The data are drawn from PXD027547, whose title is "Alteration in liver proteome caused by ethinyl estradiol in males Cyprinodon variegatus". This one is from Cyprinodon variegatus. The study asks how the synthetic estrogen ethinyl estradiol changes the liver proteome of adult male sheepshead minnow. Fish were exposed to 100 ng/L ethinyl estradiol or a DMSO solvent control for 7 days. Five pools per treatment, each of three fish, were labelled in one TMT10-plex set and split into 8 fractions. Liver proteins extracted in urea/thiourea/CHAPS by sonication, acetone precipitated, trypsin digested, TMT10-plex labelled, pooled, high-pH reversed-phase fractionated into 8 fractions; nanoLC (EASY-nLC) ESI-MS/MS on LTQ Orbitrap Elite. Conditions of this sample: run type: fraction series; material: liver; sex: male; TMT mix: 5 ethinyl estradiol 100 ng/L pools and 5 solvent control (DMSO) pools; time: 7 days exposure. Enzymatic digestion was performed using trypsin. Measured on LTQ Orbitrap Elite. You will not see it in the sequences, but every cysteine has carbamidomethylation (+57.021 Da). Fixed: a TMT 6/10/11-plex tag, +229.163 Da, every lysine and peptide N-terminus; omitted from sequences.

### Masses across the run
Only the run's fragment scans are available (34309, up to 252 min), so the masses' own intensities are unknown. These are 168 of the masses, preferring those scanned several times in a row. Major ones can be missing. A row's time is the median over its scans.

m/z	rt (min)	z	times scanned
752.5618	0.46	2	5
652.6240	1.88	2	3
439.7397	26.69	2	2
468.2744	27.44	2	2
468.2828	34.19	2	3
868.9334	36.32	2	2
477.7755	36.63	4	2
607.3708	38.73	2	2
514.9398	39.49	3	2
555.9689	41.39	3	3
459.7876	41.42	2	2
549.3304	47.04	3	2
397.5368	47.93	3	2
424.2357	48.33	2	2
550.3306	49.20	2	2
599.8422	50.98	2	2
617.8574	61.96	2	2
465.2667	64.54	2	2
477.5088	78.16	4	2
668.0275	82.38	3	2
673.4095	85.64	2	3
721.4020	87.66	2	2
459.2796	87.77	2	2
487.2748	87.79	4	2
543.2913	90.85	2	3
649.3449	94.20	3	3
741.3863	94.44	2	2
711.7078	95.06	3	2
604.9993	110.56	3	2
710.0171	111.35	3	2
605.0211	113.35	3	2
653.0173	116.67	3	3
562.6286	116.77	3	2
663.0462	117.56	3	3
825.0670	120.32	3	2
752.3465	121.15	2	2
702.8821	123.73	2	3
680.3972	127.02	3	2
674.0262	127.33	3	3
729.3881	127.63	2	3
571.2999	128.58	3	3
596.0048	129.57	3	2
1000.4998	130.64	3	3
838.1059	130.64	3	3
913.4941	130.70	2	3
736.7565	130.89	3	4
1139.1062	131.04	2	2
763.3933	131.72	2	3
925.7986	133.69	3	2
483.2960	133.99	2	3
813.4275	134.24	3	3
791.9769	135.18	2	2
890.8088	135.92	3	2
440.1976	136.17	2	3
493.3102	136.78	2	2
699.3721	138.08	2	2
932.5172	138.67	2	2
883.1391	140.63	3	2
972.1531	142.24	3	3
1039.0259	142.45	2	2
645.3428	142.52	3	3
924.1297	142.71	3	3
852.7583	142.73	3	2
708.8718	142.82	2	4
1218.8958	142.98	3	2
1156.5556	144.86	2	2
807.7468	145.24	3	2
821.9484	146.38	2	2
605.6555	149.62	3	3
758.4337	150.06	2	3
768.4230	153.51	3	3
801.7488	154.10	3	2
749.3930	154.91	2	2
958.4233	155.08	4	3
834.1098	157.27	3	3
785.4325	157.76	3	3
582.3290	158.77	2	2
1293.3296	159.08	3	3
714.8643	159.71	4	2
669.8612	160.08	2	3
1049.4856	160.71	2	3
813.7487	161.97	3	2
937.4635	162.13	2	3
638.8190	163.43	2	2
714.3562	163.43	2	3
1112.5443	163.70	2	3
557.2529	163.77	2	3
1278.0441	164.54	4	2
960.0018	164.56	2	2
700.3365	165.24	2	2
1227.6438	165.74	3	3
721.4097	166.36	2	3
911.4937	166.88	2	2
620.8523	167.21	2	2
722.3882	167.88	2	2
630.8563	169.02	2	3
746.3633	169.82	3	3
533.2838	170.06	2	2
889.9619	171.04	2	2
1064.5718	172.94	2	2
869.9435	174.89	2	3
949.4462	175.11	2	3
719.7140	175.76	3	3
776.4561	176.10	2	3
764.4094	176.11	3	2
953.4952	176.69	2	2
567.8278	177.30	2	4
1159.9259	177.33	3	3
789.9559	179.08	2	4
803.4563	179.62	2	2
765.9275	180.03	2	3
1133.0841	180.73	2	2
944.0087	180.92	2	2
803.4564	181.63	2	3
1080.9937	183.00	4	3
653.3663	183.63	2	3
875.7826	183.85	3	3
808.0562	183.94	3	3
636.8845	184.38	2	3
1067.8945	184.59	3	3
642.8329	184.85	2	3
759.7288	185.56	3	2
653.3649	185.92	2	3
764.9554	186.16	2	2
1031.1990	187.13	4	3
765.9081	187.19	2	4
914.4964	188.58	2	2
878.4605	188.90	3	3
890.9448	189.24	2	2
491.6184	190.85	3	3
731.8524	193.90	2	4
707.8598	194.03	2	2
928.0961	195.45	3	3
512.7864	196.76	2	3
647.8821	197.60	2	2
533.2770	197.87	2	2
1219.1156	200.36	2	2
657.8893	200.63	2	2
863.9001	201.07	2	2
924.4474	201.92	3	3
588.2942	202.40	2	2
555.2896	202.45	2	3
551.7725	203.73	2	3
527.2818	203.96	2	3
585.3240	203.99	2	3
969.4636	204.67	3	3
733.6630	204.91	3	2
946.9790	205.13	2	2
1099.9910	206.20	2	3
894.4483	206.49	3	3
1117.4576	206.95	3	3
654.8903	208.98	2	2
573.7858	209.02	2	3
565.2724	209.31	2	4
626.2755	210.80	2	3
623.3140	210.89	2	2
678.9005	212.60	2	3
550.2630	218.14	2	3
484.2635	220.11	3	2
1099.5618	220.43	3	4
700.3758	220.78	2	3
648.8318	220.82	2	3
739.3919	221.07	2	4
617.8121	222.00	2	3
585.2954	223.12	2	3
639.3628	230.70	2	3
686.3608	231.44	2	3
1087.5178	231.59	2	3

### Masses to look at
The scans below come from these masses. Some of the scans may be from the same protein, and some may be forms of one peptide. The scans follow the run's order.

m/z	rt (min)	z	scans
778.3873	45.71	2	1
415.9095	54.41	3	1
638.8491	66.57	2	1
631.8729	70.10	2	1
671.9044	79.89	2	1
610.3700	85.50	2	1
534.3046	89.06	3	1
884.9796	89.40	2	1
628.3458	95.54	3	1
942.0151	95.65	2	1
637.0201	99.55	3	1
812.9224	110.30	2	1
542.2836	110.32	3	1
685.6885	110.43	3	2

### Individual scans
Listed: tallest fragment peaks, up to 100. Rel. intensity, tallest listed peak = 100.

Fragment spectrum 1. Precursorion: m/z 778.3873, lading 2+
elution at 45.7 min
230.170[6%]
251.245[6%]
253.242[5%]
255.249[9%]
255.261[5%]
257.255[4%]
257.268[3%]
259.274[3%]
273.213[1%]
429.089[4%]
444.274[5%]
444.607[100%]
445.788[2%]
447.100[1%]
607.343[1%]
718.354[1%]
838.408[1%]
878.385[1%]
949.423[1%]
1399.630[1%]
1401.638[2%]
Assignments:
m/z 230.170: tag ion
m/z 273.213: a1
m/z 607.343: y3
m/z 718.354: b5
m/z 838.408: y5
m/z 878.385: b6
m/z 949.423: b7
Peptide: ASSNECAACK
Estimated confidence: 90%

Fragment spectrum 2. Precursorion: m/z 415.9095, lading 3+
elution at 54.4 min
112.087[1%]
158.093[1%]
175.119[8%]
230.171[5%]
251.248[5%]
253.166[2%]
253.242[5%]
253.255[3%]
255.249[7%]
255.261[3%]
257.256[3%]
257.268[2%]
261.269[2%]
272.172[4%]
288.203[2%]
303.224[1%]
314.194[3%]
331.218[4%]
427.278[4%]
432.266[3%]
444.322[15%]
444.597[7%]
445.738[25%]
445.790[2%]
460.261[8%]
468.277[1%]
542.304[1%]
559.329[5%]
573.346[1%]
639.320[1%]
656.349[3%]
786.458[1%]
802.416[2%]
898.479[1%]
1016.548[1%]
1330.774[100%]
Assignments:
m/z 112.087: imm(R-NH3)
m/z 158.093: y1-NH3
m/z 175.119: y1
m/z 230.171: tag ion
m/z 303.224: a1
m/z 314.194: y2-NH3
m/z 331.218: b1
m/z 427.278: y3-NH3
m/z 432.266: a2
m/z 460.261: b2
m/z 542.304: y4-NH3
m/z 559.329: y4
m/z 573.346: b3
m/z 656.349: y5-NH3
m/z 786.458: y6
m/z 802.416: b5
m/z 898.479: b6-NH3
Peptide: TEINDLRR
Estimated confidence: 99%

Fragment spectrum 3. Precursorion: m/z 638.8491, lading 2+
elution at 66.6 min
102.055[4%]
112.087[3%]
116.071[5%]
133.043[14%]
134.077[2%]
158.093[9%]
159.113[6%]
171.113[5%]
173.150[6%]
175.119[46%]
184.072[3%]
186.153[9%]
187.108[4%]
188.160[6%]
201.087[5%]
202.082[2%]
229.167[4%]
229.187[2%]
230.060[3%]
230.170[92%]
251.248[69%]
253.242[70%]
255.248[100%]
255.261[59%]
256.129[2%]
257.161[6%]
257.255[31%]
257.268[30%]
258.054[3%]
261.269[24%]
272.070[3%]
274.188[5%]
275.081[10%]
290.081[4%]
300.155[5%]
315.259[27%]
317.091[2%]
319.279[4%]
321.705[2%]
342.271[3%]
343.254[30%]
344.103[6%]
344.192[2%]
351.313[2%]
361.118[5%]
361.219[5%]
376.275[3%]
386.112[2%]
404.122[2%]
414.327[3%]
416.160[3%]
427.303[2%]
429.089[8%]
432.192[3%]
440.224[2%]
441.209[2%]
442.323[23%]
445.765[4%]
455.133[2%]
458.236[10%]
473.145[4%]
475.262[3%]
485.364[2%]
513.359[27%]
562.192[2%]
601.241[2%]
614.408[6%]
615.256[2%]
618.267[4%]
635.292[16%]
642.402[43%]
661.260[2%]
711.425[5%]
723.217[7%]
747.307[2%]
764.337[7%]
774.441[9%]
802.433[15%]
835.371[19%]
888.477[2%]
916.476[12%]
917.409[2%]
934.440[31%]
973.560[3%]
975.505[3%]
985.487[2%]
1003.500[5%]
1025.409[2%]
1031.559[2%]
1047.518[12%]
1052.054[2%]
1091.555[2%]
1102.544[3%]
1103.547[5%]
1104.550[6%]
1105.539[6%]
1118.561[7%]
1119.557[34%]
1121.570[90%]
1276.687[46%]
Assignments:
m/z 102.055: imm(E)
m/z 112.087: imm(R-NH3)
m/z 133.043: imm(C(cam))
m/z 158.093: y1-NH3
m/z 175.119: y1
m/z 230.170: tag ion
m/z 257.161: y2-NH3
m/z 274.188: y2
m/z 300.155: internal VAE
m/z 315.259: a1
m/z 343.254: b1
m/z 344.192: y3-NH3
m/z 361.118: internal AEC
m/z 361.219: y3
m/z 386.112: internal ECN-H2O
m/z 404.122: internal ECN
m/z 414.327: a2
m/z 442.323: b2
m/z 458.236: y4-NH3
m/z 475.262: y4
m/z 485.364: a3
m/z 513.359: b3
m/z 614.408: a4
m/z 618.267: y5-NH3
m/z 635.292: y5
m/z 642.402: b4
m/z 747.307: y6-NH3
m/z 764.337: y6
m/z 774.441: a5
m/z 802.433: b5
m/z 835.371: y7
m/z 888.477: a6
m/z 916.476: b6
m/z 917.409: y8-NH3
m/z 934.440: y8
m/z 1003.500: b7
m/z 1276.687: p
Peptide: IVAECNSVR
Estimated confidence: 99%

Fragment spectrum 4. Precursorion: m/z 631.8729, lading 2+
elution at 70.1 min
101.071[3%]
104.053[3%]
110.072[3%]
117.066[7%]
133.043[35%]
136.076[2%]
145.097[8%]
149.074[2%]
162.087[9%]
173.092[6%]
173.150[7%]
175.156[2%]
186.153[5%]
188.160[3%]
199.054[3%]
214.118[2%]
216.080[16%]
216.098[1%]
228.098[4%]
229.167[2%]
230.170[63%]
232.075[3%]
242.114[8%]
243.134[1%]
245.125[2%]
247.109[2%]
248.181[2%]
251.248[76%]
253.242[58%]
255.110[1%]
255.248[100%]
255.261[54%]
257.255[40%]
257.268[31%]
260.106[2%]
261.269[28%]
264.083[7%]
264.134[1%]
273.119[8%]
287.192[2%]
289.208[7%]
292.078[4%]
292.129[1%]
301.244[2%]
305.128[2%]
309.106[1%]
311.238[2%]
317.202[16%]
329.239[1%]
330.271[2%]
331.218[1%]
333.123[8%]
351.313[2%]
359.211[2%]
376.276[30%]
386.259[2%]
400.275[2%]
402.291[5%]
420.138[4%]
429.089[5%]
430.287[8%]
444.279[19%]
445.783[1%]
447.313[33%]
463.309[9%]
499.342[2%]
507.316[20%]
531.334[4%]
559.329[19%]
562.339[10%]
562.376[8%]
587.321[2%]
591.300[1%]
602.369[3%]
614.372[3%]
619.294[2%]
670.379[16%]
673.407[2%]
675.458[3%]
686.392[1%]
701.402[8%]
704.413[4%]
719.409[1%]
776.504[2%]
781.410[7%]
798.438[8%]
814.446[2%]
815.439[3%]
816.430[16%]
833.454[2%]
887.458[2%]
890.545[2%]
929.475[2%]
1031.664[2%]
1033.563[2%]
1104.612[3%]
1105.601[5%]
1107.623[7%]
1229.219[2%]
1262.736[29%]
Assignments:
m/z 230.170: tag ion
m/z 289.208: a1
m/z 317.202: b1
m/z 376.276: y1
m/z 402.291: a2
m/z 430.287: b2
m/z 447.313: y2
m/z 531.334: a3
m/z 559.329: b3
m/z 562.339: y3
m/z 673.407: a5
m/z 701.402: b5
m/z 704.413: y5
m/z 815.439: y6-H2O
m/z 816.430: b6
m/z 833.454: y6
m/z 887.458: b7
m/z 1262.736: p
Peptide: SLEAAN(deam)AK
Estimated confidence: 99%

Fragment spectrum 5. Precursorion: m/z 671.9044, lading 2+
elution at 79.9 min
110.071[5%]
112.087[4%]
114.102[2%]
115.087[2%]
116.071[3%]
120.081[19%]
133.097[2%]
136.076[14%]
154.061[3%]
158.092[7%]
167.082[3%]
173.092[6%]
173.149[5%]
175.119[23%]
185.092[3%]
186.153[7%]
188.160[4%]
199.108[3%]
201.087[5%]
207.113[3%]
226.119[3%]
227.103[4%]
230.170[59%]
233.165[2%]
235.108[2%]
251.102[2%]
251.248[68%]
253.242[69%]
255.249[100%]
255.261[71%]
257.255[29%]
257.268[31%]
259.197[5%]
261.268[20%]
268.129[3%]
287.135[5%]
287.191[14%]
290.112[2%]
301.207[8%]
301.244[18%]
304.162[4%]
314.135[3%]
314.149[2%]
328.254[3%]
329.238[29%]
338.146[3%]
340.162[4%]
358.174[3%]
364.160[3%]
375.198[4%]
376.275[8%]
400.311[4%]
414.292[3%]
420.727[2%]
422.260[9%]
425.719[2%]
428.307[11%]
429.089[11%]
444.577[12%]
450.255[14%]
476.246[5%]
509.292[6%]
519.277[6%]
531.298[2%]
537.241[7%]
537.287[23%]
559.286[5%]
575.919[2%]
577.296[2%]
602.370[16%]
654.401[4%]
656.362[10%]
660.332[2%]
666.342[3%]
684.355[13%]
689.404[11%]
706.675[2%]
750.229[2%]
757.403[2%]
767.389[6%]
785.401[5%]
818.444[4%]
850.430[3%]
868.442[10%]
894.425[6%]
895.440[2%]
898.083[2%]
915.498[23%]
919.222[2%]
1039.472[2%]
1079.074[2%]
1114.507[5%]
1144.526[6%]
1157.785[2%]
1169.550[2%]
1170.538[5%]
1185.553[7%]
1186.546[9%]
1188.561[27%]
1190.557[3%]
Assignments:
m/z 230.170: tag ion
m/z 301.244: a1
m/z 329.238: b1
m/z 376.275: y1
m/z 400.311: a2
m/z 428.307: b2
m/z 602.370: y3
m/z 654.401: b4
m/z 689.404: y4
m/z 818.444: y5
m/z 915.498: y6
Peptide: VVPESPEK
Estimated confidence: 80%

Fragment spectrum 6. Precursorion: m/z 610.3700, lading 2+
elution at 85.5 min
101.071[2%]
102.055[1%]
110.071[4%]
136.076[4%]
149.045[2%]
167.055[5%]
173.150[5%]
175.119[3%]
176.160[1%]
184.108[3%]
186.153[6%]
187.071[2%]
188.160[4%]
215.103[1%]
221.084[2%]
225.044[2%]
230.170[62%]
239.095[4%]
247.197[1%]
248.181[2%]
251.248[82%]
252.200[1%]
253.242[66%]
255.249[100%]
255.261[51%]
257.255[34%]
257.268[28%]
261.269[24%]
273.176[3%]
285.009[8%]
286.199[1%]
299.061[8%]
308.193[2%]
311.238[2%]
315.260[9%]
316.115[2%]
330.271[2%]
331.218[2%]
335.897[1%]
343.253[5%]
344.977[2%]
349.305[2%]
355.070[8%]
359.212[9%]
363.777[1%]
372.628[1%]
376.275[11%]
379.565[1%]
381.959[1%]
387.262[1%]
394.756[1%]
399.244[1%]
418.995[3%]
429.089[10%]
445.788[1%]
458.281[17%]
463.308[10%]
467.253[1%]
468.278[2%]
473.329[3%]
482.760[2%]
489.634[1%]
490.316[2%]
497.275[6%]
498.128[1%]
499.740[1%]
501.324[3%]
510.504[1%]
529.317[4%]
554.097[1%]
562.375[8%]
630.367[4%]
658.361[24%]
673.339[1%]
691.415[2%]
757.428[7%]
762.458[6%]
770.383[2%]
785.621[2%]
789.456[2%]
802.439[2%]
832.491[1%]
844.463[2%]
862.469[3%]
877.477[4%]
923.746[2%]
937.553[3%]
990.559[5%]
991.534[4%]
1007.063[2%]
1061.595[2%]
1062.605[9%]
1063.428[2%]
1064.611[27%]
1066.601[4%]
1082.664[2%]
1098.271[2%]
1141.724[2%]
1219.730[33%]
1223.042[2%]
Assignments:
m/z 102.055: imm(E)
m/z 230.170: tag ion
m/z 315.260: a1
m/z 343.253: b1
m/z 376.275: y1
m/z 458.281: b2
m/z 463.308: y2
m/z 501.324: a3
m/z 529.317: b3
m/z 562.375: y3
m/z 630.367: a4
m/z 658.361: b4
m/z 691.415: y4
m/z 757.428: b5
m/z 762.458: y5
m/z 844.463: b6
m/z 877.477: y6
m/z 1219.730: p
Peptide: LDAEVSK
Estimated confidence: 80%

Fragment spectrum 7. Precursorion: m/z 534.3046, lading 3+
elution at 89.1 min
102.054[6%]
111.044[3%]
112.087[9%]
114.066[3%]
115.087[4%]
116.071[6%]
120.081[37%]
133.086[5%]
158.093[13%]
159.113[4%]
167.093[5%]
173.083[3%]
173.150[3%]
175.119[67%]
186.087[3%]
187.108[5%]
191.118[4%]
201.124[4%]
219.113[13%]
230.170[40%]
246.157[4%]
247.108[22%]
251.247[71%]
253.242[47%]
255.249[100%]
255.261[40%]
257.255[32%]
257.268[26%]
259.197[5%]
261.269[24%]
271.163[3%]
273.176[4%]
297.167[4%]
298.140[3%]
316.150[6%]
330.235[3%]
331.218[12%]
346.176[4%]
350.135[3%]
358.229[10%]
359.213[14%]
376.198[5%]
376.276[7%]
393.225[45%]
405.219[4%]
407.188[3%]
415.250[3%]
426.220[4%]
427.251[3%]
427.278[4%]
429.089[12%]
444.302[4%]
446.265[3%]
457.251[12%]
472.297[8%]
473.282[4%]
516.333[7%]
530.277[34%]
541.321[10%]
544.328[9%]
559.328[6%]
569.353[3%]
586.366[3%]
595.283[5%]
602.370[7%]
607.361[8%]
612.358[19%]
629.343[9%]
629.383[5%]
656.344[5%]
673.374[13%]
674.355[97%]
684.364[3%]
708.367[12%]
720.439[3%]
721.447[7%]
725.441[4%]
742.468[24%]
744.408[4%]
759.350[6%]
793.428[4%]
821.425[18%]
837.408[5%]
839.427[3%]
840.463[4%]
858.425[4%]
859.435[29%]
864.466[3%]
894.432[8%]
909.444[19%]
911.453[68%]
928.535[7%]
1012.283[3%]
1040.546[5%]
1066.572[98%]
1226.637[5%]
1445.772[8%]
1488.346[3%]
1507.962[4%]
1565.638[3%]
Assignments:
m/z 102.054: imm(E)
m/z 112.087: imm(R-NH3)
m/z 158.093: y1-NH3
m/z 175.119: y1
m/z 230.170: tag ion
m/z 271.163: y4-NH3++
m/z 330.235: a1
m/z 331.218: y2
m/z 358.229: b1
m/z 427.251: b2-H2O
m/z 427.278: y3-NH3
m/z 444.302: y3
m/z 516.333: a3
m/z 541.321: y4-NH3
m/z 544.328: b3
m/z 612.358: y5-NH3
m/z 629.383: y5
m/z 656.344: b4-NH3
m/z 673.374: b4
m/z 725.441: y6-NH3
m/z 742.468: y6
m/z 744.408: b5
m/z 840.463: y7-NH3
m/z 859.435: b6
m/z 928.535: y8
m/z 1040.546: y9-NH3
m/z 1226.637: y11-NH3
Peptide: QSVEADIANLRR
Estimated confidence: 99%
Further peaks fit a co-eluting peptide: ELSDFAR, charge 2, m/z 533.79; its peaks: y2 246.157, y3 393.225, b2 472.297, b3 559.328, y5 595.283, b4 674.355, y6 708.367, b5 821.425

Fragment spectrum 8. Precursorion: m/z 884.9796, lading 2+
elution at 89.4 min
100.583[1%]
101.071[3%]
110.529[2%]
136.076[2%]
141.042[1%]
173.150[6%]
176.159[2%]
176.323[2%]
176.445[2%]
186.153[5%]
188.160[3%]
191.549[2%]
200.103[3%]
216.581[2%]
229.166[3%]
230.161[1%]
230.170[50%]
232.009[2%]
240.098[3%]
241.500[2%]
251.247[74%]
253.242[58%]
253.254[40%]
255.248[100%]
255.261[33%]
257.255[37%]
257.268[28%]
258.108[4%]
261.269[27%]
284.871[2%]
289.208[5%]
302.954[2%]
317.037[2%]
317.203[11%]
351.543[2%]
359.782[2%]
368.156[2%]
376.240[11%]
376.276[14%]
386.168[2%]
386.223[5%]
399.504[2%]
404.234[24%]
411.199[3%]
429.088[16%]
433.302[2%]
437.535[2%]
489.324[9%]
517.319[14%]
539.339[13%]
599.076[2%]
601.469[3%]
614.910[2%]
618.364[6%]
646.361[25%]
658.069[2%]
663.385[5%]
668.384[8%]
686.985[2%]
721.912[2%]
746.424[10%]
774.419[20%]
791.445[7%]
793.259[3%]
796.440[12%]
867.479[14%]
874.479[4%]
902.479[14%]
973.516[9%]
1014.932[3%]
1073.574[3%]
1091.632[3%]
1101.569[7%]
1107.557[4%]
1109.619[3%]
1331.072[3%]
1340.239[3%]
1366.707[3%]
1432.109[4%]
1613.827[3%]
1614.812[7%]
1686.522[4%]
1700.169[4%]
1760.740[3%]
Assignments:
m/z 101.071: imm(Q)
m/z 136.076: imm(Y)
m/z 230.170: tag ion
m/z 289.208: a1
m/z 317.203: b1
m/z 368.156: internal EQQ-H2O
m/z 376.240: a2
m/z 376.276: y1
m/z 386.168: internal EQQ
m/z 386.223: b2-H2O
m/z 404.234: b2
m/z 489.324: a3
m/z 517.319: b3
m/z 539.339: y2
m/z 618.364: a4
m/z 646.361: b4
m/z 668.384: y3
m/z 746.424: a5
m/z 774.419: b5
m/z 796.440: y4
m/z 867.479: y5
m/z 874.479: a6
m/z 902.479: b6
m/z 973.516: b7
m/z 1073.574: a8
m/z 1101.569: b8
Peptide: SSIEQQAQEYK
Estimated confidence: 99%

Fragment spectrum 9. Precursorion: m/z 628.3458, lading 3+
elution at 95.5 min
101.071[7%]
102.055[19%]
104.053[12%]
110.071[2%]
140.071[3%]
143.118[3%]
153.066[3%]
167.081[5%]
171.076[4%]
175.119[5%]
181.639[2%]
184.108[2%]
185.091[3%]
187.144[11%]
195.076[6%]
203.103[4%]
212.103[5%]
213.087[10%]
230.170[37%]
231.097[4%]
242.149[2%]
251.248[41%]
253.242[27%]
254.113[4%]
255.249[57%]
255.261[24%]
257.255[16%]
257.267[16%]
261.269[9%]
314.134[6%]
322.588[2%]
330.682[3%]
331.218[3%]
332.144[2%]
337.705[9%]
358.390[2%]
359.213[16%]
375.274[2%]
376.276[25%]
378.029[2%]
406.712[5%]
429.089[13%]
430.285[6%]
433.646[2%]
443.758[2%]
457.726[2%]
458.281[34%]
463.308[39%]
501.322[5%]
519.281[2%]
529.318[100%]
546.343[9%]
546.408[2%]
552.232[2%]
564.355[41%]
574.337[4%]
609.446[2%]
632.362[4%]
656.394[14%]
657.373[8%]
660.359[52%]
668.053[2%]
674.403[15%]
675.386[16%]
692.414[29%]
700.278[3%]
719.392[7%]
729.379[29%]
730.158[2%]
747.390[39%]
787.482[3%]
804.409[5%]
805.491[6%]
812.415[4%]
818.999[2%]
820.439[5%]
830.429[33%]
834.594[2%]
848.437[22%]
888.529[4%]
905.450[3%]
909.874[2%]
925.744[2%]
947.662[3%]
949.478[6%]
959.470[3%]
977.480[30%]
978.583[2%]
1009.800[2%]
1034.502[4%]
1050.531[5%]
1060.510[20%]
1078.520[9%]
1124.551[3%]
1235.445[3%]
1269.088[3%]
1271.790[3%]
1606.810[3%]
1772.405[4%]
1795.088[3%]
Assignments:
m/z 101.071: imm(Q)
m/z 102.055: imm(E)
m/z 104.053: imm(M)
m/z 203.103: internal TE-CO
m/z 213.087: internal TE-H2O
m/z 230.170: tag ion
m/z 231.097: internal TE
m/z 242.149: internal IQ
m/z 314.134: internal TET-H2O
m/z 331.218: a1
m/z 332.144: internal TET
m/z 337.705: y4-H2O++
m/z 359.213: b1
m/z 376.276: y1
m/z 430.285: a2
m/z 458.281: b2
m/z 463.308: y2
m/z 501.322: a3
m/z 529.318: b3
m/z 546.343: y3-H2O
m/z 564.355: y3
m/z 632.362: a4
m/z 660.359: b4
m/z 674.403: y4-H2O
m/z 675.386: y4-NH3
m/z 692.414: y4
m/z 719.392: a5
m/z 729.379: b5-H2O
m/z 747.390: b5
m/z 787.482: y5-H2O
m/z 805.491: y5
m/z 820.439: a6
m/z 830.429: b6-H2O
m/z 848.437: b6
m/z 888.529: y6-H2O
m/z 959.470: b7-H2O
m/z 977.480: b7
m/z 1050.531: a8
m/z 1060.510: b8-H2O
m/z 1078.520: b8
Peptide: EVAMSTETIQTSK
Estimated confidence: 99%

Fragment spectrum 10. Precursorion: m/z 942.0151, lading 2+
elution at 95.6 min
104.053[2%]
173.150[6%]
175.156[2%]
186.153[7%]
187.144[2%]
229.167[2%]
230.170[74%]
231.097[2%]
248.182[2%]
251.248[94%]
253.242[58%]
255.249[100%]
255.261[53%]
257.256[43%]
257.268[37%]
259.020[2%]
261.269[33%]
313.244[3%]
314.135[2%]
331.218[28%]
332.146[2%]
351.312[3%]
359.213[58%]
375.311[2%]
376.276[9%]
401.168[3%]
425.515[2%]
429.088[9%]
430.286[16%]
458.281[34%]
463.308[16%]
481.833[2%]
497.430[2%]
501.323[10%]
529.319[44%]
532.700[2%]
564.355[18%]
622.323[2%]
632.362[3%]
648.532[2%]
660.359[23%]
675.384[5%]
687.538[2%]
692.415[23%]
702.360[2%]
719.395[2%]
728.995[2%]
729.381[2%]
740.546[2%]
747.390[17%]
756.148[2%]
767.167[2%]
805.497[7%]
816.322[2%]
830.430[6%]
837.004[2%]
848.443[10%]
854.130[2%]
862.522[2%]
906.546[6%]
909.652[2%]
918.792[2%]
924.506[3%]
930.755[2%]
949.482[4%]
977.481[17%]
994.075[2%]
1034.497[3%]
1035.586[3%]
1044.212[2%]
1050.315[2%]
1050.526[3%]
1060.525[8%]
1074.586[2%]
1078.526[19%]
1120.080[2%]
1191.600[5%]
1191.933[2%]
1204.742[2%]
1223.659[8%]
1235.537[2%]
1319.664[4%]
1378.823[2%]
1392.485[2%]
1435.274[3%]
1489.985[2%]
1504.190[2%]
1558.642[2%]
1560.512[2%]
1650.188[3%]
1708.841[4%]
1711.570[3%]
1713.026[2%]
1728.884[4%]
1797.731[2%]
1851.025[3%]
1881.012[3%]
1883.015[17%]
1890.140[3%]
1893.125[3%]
Same neutral mass as scan 9, at another charge and at about the same time. The peaks in common include scan 9's b6, b7, b8, y1, y2, y3, y4 and y5.
Assignments:
m/z 104.053: imm(M)
m/z 230.170: tag ion
m/z 314.135: internal TET-H2O
m/z 331.218: a1
m/z 332.146: internal TET
m/z 359.213: b1
m/z 376.276: y1
m/z 430.286: a2
m/z 458.281: b2
m/z 463.308: y2
m/z 501.323: a3
m/z 529.319: b3
m/z 564.355: y3
m/z 632.362: a4
m/z 660.359: b4
m/z 675.384: y4-NH3
m/z 692.415: y4
m/z 719.395: a5
m/z 729.381: b5-H2O
m/z 747.390: b5
m/z 805.497: y5
m/z 830.430: b6-H2O
m/z 848.443: b6
m/z 906.546: y6
m/z 949.482: a7
m/z 977.481: b7
m/z 1035.586: y7
m/z 1060.525: b8-H2O
m/z 1078.526: b8
m/z 1223.659: y9
m/z 1319.664: b10
m/z 1883.015: p
Peptide: EVAMSTETIQTSK
Estimated confidence: 99%

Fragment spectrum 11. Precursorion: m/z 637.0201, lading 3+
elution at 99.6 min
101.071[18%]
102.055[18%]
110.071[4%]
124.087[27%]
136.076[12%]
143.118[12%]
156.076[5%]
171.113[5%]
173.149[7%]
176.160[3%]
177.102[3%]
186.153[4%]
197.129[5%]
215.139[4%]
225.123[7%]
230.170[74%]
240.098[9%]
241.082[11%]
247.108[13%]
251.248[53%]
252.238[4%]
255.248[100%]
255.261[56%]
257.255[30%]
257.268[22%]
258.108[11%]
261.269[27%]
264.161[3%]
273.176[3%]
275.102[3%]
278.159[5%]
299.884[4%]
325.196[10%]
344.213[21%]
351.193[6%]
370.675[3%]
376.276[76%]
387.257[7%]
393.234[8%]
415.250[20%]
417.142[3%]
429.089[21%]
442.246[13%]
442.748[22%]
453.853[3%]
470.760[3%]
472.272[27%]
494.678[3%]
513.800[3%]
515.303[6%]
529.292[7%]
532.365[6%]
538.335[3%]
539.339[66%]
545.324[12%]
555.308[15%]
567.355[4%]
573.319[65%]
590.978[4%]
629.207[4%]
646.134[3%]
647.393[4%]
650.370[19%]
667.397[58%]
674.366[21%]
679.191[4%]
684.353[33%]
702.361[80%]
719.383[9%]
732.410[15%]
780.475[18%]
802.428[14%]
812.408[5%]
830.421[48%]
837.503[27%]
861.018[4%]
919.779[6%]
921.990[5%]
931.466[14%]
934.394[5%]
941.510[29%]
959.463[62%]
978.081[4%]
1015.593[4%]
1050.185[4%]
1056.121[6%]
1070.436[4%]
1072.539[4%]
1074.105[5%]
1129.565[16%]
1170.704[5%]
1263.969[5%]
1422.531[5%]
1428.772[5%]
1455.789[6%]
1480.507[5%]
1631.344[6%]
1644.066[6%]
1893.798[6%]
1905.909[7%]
Assignments:
m/z 101.071: imm(Q)
m/z 102.055: imm(E)
m/z 136.076: imm(Y)
m/z 143.118: internal LG-CO
m/z 171.113: internal LG
m/z 230.170: tag ion
m/z 240.098: internal EQ-H2O
m/z 258.108: internal EQ
m/z 344.213: b1
m/z 376.276: y1
m/z 387.257: a2
m/z 415.250: b2
m/z 472.272: b3
m/z 539.339: y2
m/z 545.324: a4
m/z 555.308: b4-H2O
m/z 573.319: b4
m/z 650.370: y3-NH3
m/z 667.397: y3
m/z 674.366: a5
m/z 684.353: b5-H2O
m/z 702.361: b5
m/z 780.475: y4
m/z 802.428: a6
m/z 812.408: b6-H2O
m/z 830.421: b6
m/z 837.503: y5
m/z 931.466: a7
m/z 959.463: b7
m/z 1072.539: b8
m/z 1129.565: b9
Peptide: NAGTEQELGIQYK
Estimated confidence: 99%

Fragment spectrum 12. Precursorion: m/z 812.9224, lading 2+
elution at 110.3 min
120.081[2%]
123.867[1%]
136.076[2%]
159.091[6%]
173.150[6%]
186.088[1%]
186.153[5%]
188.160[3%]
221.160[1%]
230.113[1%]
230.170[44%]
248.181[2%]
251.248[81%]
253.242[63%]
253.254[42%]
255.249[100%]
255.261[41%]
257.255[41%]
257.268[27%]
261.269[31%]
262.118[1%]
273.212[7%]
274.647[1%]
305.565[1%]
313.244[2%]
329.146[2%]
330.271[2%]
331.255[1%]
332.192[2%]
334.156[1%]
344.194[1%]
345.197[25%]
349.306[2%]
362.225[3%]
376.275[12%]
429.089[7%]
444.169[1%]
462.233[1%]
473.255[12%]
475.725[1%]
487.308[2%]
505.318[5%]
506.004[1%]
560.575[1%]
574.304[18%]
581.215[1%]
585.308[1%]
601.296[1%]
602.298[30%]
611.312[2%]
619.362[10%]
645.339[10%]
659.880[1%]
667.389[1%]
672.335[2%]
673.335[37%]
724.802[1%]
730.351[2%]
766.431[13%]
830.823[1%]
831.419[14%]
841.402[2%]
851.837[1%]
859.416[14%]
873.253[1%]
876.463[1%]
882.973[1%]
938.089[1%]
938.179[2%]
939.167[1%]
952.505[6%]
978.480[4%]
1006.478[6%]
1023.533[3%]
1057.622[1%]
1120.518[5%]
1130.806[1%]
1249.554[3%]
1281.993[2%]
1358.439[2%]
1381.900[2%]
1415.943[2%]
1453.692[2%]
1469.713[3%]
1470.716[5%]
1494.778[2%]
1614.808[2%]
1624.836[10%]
Assignments:
m/z 120.081: imm(F)
m/z 159.091: imm(W)
m/z 230.170: tag ion
m/z 329.146: internal QEA
m/z 345.197: b1
m/z 376.275: y1
m/z 473.255: b2
m/z 487.308: y2-H2O
m/z 505.318: y2
m/z 574.304: a3
m/z 602.298: b3
m/z 619.362: y3
m/z 645.339: a4
m/z 673.335: b4
m/z 766.431: y4
m/z 831.419: a5
m/z 841.402: b5-H2O
m/z 859.416: b5
m/z 952.505: y5
m/z 1006.478: b6
m/z 1023.533: y6
m/z 1120.518: b7
m/z 1249.554: b8
m/z 1624.836: p
Peptide: DQEAWFNEK
Estimated confidence: 99%

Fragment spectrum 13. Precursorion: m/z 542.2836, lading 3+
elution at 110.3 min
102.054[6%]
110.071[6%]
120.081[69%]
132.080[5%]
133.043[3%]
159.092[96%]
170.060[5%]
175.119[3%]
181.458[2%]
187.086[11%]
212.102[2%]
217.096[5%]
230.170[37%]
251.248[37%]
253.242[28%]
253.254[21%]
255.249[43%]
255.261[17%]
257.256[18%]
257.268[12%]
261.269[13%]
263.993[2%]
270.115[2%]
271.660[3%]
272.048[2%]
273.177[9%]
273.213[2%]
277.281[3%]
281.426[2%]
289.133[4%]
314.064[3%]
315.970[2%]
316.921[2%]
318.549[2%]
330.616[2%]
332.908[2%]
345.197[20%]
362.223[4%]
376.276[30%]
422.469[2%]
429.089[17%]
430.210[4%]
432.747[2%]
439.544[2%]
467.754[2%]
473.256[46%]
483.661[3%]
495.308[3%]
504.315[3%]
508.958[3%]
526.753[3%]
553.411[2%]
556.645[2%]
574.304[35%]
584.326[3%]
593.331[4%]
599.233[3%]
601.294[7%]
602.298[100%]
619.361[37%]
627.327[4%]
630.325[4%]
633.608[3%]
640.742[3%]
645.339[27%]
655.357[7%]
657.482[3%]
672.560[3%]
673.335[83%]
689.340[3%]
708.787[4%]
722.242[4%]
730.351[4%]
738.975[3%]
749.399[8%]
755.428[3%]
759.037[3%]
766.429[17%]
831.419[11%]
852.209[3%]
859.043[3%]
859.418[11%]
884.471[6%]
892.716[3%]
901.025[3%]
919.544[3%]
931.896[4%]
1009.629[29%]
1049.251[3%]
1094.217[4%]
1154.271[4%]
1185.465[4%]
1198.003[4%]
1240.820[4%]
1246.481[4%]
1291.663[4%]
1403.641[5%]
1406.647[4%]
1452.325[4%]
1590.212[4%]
The same neutral mass as scan 12, at another charge and at about the same time. Shared peaks include that scan's b1, b2, b3, b4, b5, y1, y3 and y4.
Assignments:
m/z 102.054: imm(E)
m/z 120.081: imm(F)
m/z 159.092: imm(W)
m/z 230.170: tag ion
m/z 345.197: b1
m/z 376.276: y1
m/z 467.754: y5-H2O++
m/z 473.256: b2
m/z 574.304: a3
m/z 602.298: b3
m/z 619.361: y3
m/z 645.339: a4
m/z 673.335: b4
m/z 749.399: y4-NH3
m/z 766.429: y4
m/z 831.419: a5
m/z 859.418: b5
Peptide: DQEAWFNEK
Estimated confidence: 99%

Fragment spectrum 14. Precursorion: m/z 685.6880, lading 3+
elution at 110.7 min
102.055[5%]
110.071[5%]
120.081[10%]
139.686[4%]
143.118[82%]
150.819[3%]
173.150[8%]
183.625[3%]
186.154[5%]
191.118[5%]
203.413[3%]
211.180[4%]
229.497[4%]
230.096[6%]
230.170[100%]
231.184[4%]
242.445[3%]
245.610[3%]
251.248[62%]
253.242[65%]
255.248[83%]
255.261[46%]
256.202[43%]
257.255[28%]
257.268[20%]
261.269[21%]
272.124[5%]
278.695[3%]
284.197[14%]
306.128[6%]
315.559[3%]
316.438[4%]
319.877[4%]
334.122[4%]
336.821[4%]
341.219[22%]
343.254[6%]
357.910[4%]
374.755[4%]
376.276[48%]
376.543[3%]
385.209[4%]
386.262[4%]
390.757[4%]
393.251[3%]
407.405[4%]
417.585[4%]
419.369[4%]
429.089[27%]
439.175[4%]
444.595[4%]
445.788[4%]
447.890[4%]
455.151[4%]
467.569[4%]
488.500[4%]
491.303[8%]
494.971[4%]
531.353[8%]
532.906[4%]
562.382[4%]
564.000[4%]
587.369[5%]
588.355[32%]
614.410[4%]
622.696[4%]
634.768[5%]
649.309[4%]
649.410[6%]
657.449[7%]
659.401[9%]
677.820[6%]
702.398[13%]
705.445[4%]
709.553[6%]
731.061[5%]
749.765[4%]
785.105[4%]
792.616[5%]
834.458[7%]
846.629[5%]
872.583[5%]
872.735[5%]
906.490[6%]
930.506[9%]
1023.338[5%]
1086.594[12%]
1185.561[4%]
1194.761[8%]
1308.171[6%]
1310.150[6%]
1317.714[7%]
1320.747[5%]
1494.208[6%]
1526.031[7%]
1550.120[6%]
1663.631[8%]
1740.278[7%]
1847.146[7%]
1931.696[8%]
Assignments:
m/z 102.055: imm(E)
m/z 120.081: imm(F)
m/z 230.170: tag ion
m/z 343.254: b1
m/z 376.276: y1
m/z 562.382: y3
m/z 649.410: y4
m/z 834.458: b6
m/z 906.490: y6
Peptide: LASGEFAEDPCSSVK
Estimated confidence: 90%

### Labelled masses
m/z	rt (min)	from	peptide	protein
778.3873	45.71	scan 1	ASSNECAACK	E3 SUMO-protein ligase RanBP2 (A0A3Q2FYK8)
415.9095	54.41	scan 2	TEINDLRR	Si:ch211-156l18.7 (A0A3Q2EF51)
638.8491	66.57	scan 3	IVAECNSVR	Catenin alpha-1 (A0A3Q2E4V1)
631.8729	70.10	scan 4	SLEAAN(deam)AK	Si:ch211-156l18.7 (A0A3Q2EF51)
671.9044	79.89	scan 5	VVPESPEK (uncertain)	E3 SUMO-protein ligase RanBP2 (A0A3Q2FYK8), if the peptide is right
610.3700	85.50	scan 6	LDAEVSK (uncertain)	Catenin alpha-1 (A0A3Q2E4V1), if the peptide is right
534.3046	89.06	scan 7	QSVEADIANLRR	Si:ch211-156l18.7 (A0A3Q2EF51)
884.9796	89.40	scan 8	SSIEQQAQEYK	Si:ch211-156l18.7 (A0A3Q2EF51)
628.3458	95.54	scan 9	EVAMSTETIQTSK	Si:ch211-156l18.7 (A0A3Q2EF51)
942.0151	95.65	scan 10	EVAMSTETIQTSK	Si:ch211-156l18.7 (A0A3Q2EF51)
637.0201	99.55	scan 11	NAGTEQELGIQYK	Catenin alpha-1 (A0A3Q2E4V1)
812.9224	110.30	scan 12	DQEAWFNEK	Si:ch211-156l18.7 (A0A3Q2EF51)
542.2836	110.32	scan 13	DQEAWFNEK	Si:ch211-156l18.7 (A0A3Q2EF51)
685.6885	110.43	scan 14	LASGEFAEDPCSSVK	Catenin alpha-1 (A0A3Q2E4V1)

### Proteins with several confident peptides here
- Scans 2, 4, 7, 8, 9, 10, 12 and 13: 6 peptides of Si:ch211-156l18.7 (A0A3Q2EF51). These scans cover residues 83-90, 160-171, 249-257, 264-284 and 337-347 of its 373 residues.
- Scans 3, 11 and 14: 3 peptides of Catenin alpha-1 (A0A3Q2E4V1). These scans cover residues 106-120, 166-178 and 333-341 of its 907 residues. Scan 6 may belong here too.